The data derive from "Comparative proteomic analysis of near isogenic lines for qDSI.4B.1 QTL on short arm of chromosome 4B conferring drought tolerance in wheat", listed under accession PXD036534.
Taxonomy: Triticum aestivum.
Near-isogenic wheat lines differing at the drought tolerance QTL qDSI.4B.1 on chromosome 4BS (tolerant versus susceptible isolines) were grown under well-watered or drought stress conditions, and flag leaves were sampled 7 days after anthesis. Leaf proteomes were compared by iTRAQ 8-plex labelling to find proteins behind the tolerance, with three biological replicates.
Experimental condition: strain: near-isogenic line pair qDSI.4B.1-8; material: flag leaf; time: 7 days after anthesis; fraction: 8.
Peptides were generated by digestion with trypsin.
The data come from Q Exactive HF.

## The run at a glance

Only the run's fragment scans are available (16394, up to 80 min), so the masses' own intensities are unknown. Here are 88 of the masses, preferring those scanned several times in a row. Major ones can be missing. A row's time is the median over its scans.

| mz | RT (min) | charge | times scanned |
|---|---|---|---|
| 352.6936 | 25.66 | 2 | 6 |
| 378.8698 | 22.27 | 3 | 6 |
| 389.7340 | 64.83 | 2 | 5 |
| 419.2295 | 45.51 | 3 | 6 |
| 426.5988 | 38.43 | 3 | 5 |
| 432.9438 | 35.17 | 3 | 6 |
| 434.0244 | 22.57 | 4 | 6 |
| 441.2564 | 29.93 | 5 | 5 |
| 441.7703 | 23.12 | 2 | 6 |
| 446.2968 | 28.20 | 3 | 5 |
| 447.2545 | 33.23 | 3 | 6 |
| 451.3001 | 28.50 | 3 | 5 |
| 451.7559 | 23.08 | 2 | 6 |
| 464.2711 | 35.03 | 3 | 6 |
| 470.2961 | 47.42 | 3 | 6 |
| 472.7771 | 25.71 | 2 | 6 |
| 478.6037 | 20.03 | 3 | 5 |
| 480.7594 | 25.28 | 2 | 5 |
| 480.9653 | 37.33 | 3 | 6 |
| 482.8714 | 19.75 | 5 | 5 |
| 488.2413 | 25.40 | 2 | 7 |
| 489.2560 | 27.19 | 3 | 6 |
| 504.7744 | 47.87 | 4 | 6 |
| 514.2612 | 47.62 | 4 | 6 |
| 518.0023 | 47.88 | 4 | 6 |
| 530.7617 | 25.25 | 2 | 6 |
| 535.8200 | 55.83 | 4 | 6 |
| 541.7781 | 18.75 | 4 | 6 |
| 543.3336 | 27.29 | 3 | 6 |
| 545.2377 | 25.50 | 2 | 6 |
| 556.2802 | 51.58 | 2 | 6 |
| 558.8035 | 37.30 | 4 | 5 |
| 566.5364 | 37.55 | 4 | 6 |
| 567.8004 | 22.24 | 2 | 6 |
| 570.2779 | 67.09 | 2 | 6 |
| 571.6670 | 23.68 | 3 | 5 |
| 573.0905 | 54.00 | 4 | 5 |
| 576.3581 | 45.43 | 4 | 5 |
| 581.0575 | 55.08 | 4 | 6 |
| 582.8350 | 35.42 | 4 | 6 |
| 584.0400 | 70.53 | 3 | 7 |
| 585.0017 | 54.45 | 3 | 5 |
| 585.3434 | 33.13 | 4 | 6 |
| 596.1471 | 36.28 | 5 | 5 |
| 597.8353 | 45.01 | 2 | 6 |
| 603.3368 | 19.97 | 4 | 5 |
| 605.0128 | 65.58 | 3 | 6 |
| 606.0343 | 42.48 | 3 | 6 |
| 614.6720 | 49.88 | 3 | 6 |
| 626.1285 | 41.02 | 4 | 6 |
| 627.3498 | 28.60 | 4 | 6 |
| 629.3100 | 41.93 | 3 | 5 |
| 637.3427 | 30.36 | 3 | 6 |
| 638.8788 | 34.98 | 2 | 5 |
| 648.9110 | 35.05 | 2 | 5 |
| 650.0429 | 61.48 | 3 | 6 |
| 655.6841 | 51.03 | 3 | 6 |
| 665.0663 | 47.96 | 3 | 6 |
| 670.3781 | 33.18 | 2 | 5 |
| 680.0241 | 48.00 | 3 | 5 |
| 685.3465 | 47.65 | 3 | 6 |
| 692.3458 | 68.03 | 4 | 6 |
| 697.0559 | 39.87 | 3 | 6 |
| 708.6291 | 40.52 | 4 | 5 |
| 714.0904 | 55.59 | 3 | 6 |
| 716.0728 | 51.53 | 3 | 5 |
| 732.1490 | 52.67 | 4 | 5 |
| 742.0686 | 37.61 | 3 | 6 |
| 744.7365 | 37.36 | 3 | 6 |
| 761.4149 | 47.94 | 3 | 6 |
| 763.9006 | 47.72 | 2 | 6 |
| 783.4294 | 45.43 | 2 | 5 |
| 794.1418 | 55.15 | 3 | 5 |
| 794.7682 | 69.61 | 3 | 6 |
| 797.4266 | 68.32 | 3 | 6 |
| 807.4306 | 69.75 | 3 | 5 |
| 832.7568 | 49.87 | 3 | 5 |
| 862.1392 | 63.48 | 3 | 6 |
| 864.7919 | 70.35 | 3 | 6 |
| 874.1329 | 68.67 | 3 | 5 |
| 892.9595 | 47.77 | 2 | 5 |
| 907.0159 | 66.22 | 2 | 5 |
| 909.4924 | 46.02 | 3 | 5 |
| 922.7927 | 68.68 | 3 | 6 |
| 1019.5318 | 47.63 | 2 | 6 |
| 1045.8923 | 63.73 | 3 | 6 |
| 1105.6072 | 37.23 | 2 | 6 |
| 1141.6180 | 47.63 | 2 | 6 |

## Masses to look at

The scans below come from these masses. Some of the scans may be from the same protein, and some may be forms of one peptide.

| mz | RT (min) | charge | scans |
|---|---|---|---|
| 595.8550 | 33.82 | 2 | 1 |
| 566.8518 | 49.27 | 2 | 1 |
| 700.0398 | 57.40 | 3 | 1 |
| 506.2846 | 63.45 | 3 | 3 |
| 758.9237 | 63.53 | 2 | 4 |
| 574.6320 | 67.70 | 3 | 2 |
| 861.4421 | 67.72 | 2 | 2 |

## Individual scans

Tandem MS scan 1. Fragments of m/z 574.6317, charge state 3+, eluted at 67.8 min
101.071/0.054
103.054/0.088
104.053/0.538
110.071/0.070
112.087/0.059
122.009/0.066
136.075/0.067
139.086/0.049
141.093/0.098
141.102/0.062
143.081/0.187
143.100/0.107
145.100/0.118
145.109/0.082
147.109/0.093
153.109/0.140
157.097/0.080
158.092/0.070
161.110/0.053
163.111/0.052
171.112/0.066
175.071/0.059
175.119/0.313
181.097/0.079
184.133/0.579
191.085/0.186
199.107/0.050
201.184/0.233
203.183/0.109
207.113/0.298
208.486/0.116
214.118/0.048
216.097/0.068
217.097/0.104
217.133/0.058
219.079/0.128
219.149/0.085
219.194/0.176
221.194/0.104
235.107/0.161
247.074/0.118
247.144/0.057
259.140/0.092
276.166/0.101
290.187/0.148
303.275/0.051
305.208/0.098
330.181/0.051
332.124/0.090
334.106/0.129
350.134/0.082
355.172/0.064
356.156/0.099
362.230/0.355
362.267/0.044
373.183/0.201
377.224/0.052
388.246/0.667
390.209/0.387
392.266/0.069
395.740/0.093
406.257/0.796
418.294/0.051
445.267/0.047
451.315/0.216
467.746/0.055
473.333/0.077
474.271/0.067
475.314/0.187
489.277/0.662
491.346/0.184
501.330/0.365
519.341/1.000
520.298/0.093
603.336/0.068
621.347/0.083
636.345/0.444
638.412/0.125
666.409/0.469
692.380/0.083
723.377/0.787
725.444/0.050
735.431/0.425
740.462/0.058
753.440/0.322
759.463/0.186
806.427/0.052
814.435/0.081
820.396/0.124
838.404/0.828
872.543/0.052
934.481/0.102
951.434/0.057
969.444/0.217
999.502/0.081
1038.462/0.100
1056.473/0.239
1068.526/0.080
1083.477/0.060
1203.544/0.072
Identified fragments:
519.341 b2
838.404 y7
406.257 b1
723.377 y6
489.277 y4
104.053 Imm-M
666.409 b3
636.345 y5
735.431 b4-H2O
390.209 y3
501.330 b2-H2O
753.440 b4
175.119 y1
207.113 internal FS-CO
1056.473 y9
969.444 y8
373.183 y3-NH3
191.085 internal SM-CO
491.346 a2
235.107 internal FS
334.106 internal SMD
219.079 internal SM
638.412 a3
820.396 y7-H2O
247.074 internal MD
217.097 internal FS-H2O
276.166 y2
1038.462 y9-H2O
259.140 y2-NH3
332.124 internal DSF-H2O
219.149 internal FV-CO
350.134 internal DSF
999.502 b6
1068.526 b7-H2O
1203.544 y10
158.092 y1-NH3
216.097 internal NT
112.087 Imm-R-NH3
951.434 y8-H2O
247.144 internal FV
725.444 a4
214.118 internal VN
Call: [iTRAQ8plex]-TIFSMDSFVNTR
Confidence in the match: 0.99
Protein: GST N-terminal domain-containing protein (CFC21_101949, A0A9R1M4N6)

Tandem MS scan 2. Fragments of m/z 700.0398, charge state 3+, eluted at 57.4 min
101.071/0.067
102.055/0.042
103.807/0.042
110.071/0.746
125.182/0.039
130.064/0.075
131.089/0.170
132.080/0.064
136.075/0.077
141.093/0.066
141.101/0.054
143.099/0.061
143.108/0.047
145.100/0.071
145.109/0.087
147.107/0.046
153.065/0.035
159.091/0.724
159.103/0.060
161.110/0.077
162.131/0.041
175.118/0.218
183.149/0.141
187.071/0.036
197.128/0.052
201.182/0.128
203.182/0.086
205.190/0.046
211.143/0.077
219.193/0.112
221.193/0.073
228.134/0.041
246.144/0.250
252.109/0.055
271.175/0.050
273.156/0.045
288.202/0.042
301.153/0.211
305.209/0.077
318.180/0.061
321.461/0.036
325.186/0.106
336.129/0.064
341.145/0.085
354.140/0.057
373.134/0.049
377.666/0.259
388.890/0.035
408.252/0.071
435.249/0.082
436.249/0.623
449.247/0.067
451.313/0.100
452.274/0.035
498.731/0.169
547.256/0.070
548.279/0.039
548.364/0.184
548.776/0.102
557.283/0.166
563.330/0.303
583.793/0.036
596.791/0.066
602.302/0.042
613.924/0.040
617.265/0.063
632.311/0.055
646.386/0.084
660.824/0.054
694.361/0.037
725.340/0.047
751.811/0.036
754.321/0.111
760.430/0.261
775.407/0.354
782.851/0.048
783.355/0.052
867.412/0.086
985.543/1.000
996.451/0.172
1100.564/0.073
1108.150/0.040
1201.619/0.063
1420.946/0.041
Identified fragments:
985.543 y8
110.071 Imm-H
436.249 b1
775.407 y6
563.330 y4
760.430 b4
175.118 y1
557.283 b7++
183.149 internal PL-CO
325.186 internal PLN
548.776 b7-NH3++
341.145 internal PDQ
646.386 b3
305.209 intact tag
211.143 internal PL
1100.564 y9
408.252 a1
101.071 Imm-Q
449.247 b5++
336.129 internal HTD-H2O
1201.619 y10
354.140 internal HTD
252.109 internal NH
271.175 y2-NH3
288.202 y2
228.134 internal LN
548.279 b7-H2O++
694.361 parent-NH3+++
Call: [iTRAQ8plex]-MPLNHTDPLPDQFIR
Confidence in the match: 0.99
Protein: Folylpolyglutamate synthase (CFC21_099951, A0A9R1M009)

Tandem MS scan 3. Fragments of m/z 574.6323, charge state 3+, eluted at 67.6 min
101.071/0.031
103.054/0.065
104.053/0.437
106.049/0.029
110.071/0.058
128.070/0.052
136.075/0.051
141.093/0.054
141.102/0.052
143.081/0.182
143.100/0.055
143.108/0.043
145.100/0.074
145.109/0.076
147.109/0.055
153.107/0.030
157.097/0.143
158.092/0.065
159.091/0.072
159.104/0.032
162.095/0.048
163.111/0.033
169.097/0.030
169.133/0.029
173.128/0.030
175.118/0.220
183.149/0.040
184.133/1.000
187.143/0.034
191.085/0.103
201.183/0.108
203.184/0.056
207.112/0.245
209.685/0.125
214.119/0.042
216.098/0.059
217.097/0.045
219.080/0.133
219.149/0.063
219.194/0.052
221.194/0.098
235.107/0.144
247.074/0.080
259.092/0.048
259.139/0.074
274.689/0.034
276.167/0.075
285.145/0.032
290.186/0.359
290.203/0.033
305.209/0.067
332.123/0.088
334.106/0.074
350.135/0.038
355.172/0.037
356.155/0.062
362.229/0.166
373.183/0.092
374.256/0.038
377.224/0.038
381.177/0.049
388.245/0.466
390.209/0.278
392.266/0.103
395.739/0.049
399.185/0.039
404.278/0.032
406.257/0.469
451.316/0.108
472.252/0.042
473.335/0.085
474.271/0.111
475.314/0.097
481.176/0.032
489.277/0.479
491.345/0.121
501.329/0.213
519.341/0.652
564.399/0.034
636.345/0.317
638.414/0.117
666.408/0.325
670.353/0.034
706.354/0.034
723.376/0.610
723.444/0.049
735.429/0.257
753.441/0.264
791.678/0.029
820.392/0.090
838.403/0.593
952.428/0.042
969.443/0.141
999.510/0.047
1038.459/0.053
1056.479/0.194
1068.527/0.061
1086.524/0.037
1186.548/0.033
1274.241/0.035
The same precursor as scan 1 and at about the same time. Recurring here: that scan's y2, y3, y4, y5, y6, y7, y8 and y9.
Identified fragments:
519.341 b2
723.376 y6
838.403 y7
489.277 y4
406.257 b1
104.053 Imm-M
666.408 b3
636.345 y5
390.209 y3
753.441 b4
735.429 b4-H2O
207.112 internal FS-CO
175.118 y1
501.329 b2-H2O
1056.479 y9
235.107 internal FS
969.443 y8
219.080 internal SM
491.345 a2
638.414 a3
191.085 internal SM-CO
373.183 y3-NH3
820.392 y7-H2O
332.123 internal DSF-H2O
247.074 internal MD
276.167 y2
259.139 y2-NH3
334.106 internal SMD
305.209 intact tag
158.092 y1-NH3
1068.527 b7-H2O
216.098 internal NT
1038.459 y9-H2O
999.510 b6
217.097 internal FS-H2O
472.252 y4-NH3
214.119 internal VN
350.135 internal DSF
706.354 y6-NH3
481.176 internal FSMD
Call: [iTRAQ8plex]-TIFSMDSFVNTR
Confidence in the match: 0.99
Protein: GST N-terminal domain-containing protein (CFC21_101949, A0A9R1M4N6)

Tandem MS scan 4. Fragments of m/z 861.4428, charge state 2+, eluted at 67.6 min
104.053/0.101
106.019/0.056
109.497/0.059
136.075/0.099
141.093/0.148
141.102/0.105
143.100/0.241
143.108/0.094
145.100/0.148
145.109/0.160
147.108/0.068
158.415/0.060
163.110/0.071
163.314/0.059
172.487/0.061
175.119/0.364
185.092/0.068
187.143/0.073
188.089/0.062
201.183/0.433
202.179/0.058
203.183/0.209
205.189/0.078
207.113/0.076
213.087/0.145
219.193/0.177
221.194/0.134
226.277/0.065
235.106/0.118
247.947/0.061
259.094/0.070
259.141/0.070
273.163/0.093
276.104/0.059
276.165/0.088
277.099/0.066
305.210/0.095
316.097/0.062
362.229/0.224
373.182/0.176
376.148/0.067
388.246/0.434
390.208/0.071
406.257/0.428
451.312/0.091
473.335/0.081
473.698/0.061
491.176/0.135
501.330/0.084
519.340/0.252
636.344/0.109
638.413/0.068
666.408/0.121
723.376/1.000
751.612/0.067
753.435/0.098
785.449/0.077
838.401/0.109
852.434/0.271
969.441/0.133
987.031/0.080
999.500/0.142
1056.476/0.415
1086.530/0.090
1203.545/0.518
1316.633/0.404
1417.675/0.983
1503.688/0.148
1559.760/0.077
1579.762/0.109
Same neutral mass as scan 1, in a different charge state and at about the same time. The peaks in common include scan 1's y2, y3, y5, y6, y7, y8, y9 and y10.
Identified fragments:
723.376 y6
1203.545 y10
406.257 b1
1056.476 y9
1316.633 y11
175.119 y1
852.434 parent-H2O++
519.340 b2
373.182 y3-NH3
999.500 b6
969.441 y8
666.408 b3
235.106 internal FS
636.344 y5
838.401 y7
104.053 Imm-M
753.435 b4
305.210 intact tag
1086.530 b7
276.165 y2
501.330 b2-H2O
207.113 internal FS-CO
390.208 y3
259.141 y2-NH3
638.413 a3
Call: [iTRAQ8plex]-TIFSMDSFVNTR
Confidence in the match: 0.99
Protein: GST N-terminal domain-containing protein (CFC21_101949, A0A9R1M4N6)

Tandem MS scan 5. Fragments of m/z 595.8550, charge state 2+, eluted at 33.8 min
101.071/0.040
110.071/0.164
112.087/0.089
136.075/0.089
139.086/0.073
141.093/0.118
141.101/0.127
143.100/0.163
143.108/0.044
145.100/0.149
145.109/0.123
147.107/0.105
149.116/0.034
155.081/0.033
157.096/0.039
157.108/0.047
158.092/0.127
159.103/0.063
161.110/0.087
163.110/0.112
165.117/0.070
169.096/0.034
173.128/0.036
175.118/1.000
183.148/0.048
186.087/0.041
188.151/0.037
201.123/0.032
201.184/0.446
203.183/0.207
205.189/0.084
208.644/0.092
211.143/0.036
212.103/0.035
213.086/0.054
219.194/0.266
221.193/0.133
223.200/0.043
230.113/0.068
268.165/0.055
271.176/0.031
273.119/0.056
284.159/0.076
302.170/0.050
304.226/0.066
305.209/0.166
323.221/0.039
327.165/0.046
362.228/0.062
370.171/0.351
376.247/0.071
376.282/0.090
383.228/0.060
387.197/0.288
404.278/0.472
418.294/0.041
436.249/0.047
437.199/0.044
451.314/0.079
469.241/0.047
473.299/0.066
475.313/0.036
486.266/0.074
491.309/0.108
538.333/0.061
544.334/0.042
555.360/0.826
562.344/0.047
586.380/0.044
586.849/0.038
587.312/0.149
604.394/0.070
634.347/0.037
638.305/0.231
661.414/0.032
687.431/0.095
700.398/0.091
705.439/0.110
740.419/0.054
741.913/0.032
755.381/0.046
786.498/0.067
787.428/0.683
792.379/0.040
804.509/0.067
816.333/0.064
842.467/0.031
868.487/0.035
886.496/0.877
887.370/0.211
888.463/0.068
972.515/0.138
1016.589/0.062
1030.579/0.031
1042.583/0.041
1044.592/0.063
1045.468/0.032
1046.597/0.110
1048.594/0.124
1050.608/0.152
Identified fragments:
175.118 y1
787.428 y7
404.278 b1
370.171 y3-NH3
387.197 y3
305.209 intact tag
587.312 y5
158.092 y1-NH3
705.439 b4
491.309 b2
687.431 b4-H2O
700.398 y6
376.282 a1
112.087 Imm-R-NH3
284.159 internal SIT-H2O
486.266 y4
604.394 b3
786.498 b5-H2O
804.509 b5
473.299 b2-H2O
1016.589 b7
273.119 y2-NH3
302.170 internal SIT
157.108 y1-H2O
469.241 y4-NH3
586.380 b3-H2O
586.849 parent-H2O++
Call: [iTRAQ8plex]-VSITVPDR
Confidence in the match: 0.99
Protein: GST N-terminal domain-containing protein (CFC21_101949, A0A9R1M4N6)

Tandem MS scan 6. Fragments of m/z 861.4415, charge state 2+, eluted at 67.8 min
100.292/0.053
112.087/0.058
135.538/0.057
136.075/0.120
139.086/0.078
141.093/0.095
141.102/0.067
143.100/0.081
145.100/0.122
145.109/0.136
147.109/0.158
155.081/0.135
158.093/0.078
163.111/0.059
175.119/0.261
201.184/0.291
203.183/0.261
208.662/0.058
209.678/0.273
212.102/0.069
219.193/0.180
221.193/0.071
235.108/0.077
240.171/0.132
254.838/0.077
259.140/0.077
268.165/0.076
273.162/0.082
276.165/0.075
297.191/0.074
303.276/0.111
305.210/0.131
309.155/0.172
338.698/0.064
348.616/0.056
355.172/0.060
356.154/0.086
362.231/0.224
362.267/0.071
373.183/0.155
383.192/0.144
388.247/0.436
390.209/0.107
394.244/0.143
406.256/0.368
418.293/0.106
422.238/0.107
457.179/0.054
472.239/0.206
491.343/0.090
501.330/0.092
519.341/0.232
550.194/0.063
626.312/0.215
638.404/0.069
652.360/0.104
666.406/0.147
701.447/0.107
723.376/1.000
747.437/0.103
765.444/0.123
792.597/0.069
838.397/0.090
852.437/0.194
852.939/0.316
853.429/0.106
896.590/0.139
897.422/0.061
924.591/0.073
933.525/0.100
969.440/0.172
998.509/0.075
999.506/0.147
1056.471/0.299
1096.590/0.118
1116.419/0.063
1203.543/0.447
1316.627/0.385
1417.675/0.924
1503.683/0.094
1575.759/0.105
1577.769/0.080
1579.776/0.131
Same precursor as scan 4 and at about the same time. Recurring here: that scan's y2, y3, y6, y7, y8, y9, y10 and y11.
Identified fragments:
723.376 y6
1203.543 y10
1316.627 y11
406.256 b1
852.939 parent-NH3++
1056.471 y9
175.119 y1
519.341 b2
472.239 y4-NH3
852.437 parent-H2O++
969.440 y8
373.183 y3-NH3
666.406 b3
999.506 b6
305.210 intact tag
390.209 y3
501.330 b2-H2O
491.343 a2
838.397 y7
158.093 y1-NH3
259.140 y2-NH3
276.165 y2
638.404 a3
112.087 Imm-R-NH3
Call: [iTRAQ8plex]-TIFSMDSFVNTR
Confidence in the match: 0.99
Protein: GST N-terminal domain-containing protein (CFC21_101949, A0A9R1M4N6)

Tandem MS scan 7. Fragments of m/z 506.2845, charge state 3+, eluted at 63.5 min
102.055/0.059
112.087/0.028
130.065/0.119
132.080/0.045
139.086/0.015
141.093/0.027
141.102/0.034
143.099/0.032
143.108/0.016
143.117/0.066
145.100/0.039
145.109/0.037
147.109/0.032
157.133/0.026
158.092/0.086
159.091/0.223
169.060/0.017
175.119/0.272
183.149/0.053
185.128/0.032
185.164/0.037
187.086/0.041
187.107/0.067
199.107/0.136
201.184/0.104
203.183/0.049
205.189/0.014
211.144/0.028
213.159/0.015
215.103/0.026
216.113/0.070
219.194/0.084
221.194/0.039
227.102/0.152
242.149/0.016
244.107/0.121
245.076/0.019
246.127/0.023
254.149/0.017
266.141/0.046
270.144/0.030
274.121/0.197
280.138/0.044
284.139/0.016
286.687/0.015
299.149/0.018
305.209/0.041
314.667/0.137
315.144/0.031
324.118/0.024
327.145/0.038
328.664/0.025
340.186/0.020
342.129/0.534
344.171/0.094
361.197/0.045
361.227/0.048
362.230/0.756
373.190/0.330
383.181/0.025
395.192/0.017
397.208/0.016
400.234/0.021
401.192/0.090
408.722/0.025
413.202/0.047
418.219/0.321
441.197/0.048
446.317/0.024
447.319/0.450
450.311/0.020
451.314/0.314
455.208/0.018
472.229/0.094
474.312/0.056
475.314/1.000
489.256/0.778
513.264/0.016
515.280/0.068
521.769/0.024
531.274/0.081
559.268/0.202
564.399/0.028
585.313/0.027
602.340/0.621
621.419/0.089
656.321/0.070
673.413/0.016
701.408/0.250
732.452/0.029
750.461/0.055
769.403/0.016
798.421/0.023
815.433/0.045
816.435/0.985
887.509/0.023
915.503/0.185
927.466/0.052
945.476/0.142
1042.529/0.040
Identified fragments:
475.314 b2
816.435 b5
489.256 y4
362.230 b1
602.340 y5
342.129 internal PED
447.319 a2
418.219 y3
175.119 y1
701.408 b4
159.091 Imm-W
915.503 b6
227.102 internal PE
945.476 y8
199.107 internal PE-CO
244.107 internal GW
344.171 y2-NH3
472.229 y4-NH3
401.192 y3-NH3
158.092 y1-NH3
216.113 internal GW-CO
187.107 internal DV-CO
102.055 Imm-E
183.149 internal LP-CO
927.466 y8-H2O
441.197 internal PEDV
361.197 y2
1042.529 y9
185.164 internal VI-CO
185.128 internal IA
315.144 internal AGW
211.144 internal LP
112.087 Imm-R-NH3
585.313 y5-NH3
157.133 internal IA-CO
215.103 internal DV
408.722 y7++
324.118 internal PED-H2O
521.769 y9++
798.421 b5-H2O
887.509 a6
340.186 internal LPE
245.076 internal ED
242.149 internal IAG
673.413 a4
213.159 internal VI
Call: [iTRAQ8plex]-GLPEDVIAGWR
Confidence in the match: 0.99
Protein: GST N-terminal domain-containing protein (CFC21_101949, A0A9R1M4N6)

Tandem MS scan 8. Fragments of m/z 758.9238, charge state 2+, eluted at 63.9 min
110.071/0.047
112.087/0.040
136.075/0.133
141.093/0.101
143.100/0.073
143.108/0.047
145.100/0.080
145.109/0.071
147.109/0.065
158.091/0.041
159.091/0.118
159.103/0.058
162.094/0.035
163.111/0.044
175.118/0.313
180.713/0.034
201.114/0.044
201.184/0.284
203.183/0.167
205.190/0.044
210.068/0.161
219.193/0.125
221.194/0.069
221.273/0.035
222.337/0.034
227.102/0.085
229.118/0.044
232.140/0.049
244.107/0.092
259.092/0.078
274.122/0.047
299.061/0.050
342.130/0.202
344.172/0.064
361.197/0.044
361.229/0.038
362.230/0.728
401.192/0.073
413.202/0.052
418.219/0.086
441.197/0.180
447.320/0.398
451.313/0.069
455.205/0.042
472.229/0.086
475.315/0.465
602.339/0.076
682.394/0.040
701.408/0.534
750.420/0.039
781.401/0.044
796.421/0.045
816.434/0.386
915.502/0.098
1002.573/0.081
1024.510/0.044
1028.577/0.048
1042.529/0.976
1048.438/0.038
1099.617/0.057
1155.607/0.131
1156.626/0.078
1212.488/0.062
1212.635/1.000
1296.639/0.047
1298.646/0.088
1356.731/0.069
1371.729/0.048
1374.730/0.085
The same neutral mass as scan 7, in a different charge state and at about the same time. Shared peaks include scan 7's b4, b5, b6, y1, y2, y3, y5 and y9.
Identified fragments:
1042.529 y9
362.230 b1
701.408 b4
475.315 b2
447.320 a2
816.434 b5
175.118 y1
342.130 internal PED
441.197 internal PEDV
1155.607 y10
159.091 Imm-W
915.502 b6
244.107 internal GW
418.219 y3
472.229 y4-NH3
227.102 internal PE
1156.626 b9
602.339 y5
401.192 y3-NH3
344.172 y2-NH3
1099.617 b8
1028.577 b7
361.197 y2
1024.510 y9-H2O
158.091 y1-NH3
112.087 Imm-R-NH3
750.420 parent-NH3++
Call: [iTRAQ8plex]-GLPEDVIAGWR
Confidence in the match: 0.99
Protein: GST N-terminal domain-containing protein (CFC21_101949, A0A9R1M4N6)

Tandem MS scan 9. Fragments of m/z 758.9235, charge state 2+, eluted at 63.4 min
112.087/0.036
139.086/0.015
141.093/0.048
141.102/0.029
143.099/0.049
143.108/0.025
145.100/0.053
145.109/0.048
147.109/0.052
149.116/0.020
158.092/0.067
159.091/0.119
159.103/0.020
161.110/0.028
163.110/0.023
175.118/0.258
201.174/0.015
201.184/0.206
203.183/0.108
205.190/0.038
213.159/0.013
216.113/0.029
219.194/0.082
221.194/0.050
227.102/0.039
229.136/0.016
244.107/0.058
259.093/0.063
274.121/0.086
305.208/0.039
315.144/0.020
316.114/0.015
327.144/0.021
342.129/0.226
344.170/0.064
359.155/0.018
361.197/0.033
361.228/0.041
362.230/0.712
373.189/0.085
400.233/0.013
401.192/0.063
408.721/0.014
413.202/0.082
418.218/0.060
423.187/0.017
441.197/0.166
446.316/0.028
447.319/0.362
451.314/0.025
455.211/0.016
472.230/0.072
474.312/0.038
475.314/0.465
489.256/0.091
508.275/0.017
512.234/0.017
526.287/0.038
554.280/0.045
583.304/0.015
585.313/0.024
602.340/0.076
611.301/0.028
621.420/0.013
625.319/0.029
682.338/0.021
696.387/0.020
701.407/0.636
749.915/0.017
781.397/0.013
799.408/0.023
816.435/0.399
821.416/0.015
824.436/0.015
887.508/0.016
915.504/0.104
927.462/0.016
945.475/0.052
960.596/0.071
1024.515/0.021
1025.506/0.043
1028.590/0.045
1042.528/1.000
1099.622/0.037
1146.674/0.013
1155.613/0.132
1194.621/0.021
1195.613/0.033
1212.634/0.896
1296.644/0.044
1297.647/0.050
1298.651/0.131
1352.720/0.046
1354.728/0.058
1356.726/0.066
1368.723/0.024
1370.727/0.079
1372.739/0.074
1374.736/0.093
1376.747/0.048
The same precursor as scan 8. The peaks in common include scan 8's b7, b8, y1, y2, y3, y5, y9 and y10.
Identified fragments:
1042.528 y9
362.230 b1
701.407 b4
475.314 b2
816.435 b5
447.319 a2
175.118 y1
342.129 internal PED
441.197 internal PEDV
1155.613 y10
159.091 Imm-W
915.504 b6
489.256 y4
602.340 y5
472.230 y4-NH3
158.092 y1-NH3
344.170 y2-NH3
401.192 y3-NH3
418.218 y3
244.107 internal GW
945.475 y8
554.280 internal PEDVI
1028.590 b7
1025.506 y9-NH3
227.102 internal PE
1099.622 b8
112.087 Imm-R-NH3
361.197 y2
216.113 internal GW-CO
625.319 internal PEDVIA
585.313 y5-NH3
799.408 y7-NH3
1024.515 y9-H2O
315.144 internal AGW
749.915 parent-H2O++
455.211 internal LPED
887.508 a6
927.462 y8-H2O
408.721 y7++
213.159 internal VI
Call: [iTRAQ8plex]-GLPEDVIAGWR
Confidence in the match: 0.99
Protein: GST N-terminal domain-containing protein (CFC21_101949, A0A9R1M4N6)

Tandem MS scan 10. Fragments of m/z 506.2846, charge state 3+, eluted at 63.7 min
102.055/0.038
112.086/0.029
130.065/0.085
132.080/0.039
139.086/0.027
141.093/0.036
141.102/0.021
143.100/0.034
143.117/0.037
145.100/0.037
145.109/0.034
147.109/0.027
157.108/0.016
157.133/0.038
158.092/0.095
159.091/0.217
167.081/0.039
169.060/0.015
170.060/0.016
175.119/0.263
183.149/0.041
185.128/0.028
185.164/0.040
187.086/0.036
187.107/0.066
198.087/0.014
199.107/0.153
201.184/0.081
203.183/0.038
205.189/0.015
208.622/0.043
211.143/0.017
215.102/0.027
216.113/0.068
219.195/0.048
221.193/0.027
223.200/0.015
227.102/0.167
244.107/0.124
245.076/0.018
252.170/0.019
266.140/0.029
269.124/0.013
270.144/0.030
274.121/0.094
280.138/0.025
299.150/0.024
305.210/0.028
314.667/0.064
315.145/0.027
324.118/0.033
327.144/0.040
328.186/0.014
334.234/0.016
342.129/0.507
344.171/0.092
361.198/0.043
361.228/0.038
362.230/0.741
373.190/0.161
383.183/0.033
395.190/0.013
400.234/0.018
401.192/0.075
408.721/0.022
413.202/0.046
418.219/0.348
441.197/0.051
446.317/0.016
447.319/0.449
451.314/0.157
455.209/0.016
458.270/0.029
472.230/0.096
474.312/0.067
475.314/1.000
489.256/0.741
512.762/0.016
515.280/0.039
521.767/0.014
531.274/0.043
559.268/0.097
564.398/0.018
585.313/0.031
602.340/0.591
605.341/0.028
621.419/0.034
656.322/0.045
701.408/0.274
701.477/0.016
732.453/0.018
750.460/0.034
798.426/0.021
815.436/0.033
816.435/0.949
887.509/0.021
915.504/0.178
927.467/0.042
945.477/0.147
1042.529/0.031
Same precursor as scan 7 and at about the same time. Recurring here: scan 7's y2, y3, y4, y5, y7++, y8, y9 and y9++.
Identified fragments:
475.314 b2
816.435 b5
489.256 y4
362.230 b1
602.340 y5
342.129 internal PED
447.319 a2
418.219 y3
701.408 b4
175.119 y1
159.091 Imm-W
915.504 b6
227.102 internal PE
199.107 internal PE-CO
945.477 y8
244.107 internal GW
472.230 y4-NH3
158.092 y1-NH3
344.171 y2-NH3
401.192 y3-NH3
216.113 internal GW-CO
187.107 internal DV-CO
441.197 internal PEDV
361.198 y2
927.467 y8-H2O
183.149 internal LP-CO
102.055 Imm-E
157.133 internal IA-CO
324.118 internal PED-H2O
1042.529 y9
585.313 y5-NH3
112.086 Imm-R-NH3
185.128 internal IA
305.210 intact tag
315.145 internal AGW
215.102 internal DV
408.721 y7++
887.509 a6
798.426 b5-H2O
245.076 internal ED
211.143 internal LP
334.234 a1
157.108 y1-H2O
512.762 y9-H2O++
521.767 y9++
328.186 internal DVI
Call: [iTRAQ8plex]-GLPEDVIAGWR
Confidence in the match: 0.99
Protein: GST N-terminal domain-containing protein (CFC21_101949, A0A9R1M4N6)

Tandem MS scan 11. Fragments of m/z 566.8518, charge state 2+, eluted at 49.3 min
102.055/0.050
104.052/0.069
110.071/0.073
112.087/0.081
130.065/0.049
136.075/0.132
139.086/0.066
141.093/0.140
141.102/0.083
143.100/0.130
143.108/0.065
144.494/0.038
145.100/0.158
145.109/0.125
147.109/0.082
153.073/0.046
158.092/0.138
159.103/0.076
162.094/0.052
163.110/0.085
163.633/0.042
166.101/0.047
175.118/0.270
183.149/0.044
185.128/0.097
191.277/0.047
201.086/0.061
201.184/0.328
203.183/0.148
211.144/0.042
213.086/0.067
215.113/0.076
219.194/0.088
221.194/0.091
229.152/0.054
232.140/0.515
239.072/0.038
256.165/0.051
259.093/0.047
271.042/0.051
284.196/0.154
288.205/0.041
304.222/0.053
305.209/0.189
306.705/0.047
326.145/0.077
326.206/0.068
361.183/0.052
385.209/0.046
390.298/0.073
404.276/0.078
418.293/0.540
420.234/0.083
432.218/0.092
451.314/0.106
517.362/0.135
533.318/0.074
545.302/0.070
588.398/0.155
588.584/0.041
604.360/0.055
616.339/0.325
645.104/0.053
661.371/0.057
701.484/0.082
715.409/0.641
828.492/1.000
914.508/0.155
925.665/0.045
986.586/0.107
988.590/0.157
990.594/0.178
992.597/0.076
Identified fragments:
715.409 y7
418.293 b1
232.140 y2
616.339 y6
175.118 y1
305.209 intact tag
588.398 b3
284.196 internal VAL
158.092 y1-NH3
517.362 b2
432.218 y4
701.484 b4
112.087 Imm-R-NH3
215.113 y2-NH3
390.298 a1
545.302 y5
361.183 y3
256.165 internal ALA
102.055 Imm-E
385.209 internal ALAE
Call: [iTRAQ8plex]-IVALAEGR
Confidence in the match: 0.99
Protein: Arf-GAP domain-containing protein (CFC21_062097, A0A9R1GWL5)

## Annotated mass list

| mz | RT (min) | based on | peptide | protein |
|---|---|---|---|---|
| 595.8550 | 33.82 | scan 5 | [iTRAQ8plex]-VSITVPDR | GST N-terminal domain-containing protein (A0A9R1M4N6) |
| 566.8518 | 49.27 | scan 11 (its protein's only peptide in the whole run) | [iTRAQ8plex]-IVALAEGR | Arf-GAP domain-containing protein (A0A9R1GWL5) (rests on one peptide) |
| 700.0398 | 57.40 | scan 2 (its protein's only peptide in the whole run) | [iTRAQ8plex]-MPLNHTDPLPDQFIR | Folylpolyglutamate synthase (A0A9R1M009) (rests on one peptide) |
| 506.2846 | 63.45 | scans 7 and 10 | [iTRAQ8plex]-GLPEDVIAGWR | GST N-terminal domain-containing protein (A0A9R1M4N6) |
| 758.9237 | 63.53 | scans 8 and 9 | [iTRAQ8plex]-GLPEDVIAGWR | GST N-terminal domain-containing protein (A0A9R1M4N6) |
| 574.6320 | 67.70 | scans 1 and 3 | [iTRAQ8plex]-TIFSMDSFVNTR | GST N-terminal domain-containing protein (A0A9R1M4N6) |
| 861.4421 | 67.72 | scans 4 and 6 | [iTRAQ8plex]-TIFSMDSFVNTR | GST N-terminal domain-containing protein (A0A9R1M4N6) |

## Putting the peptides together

- Scans 1, 3, 4, 5, 6, 7, 8, 9 and 10: 3 peptides of GST N-terminal domain-containing protein (CFC21_101949, A0A9R1M4N6). These scans cover residues 60-67 and 236-258 of its 263 residues.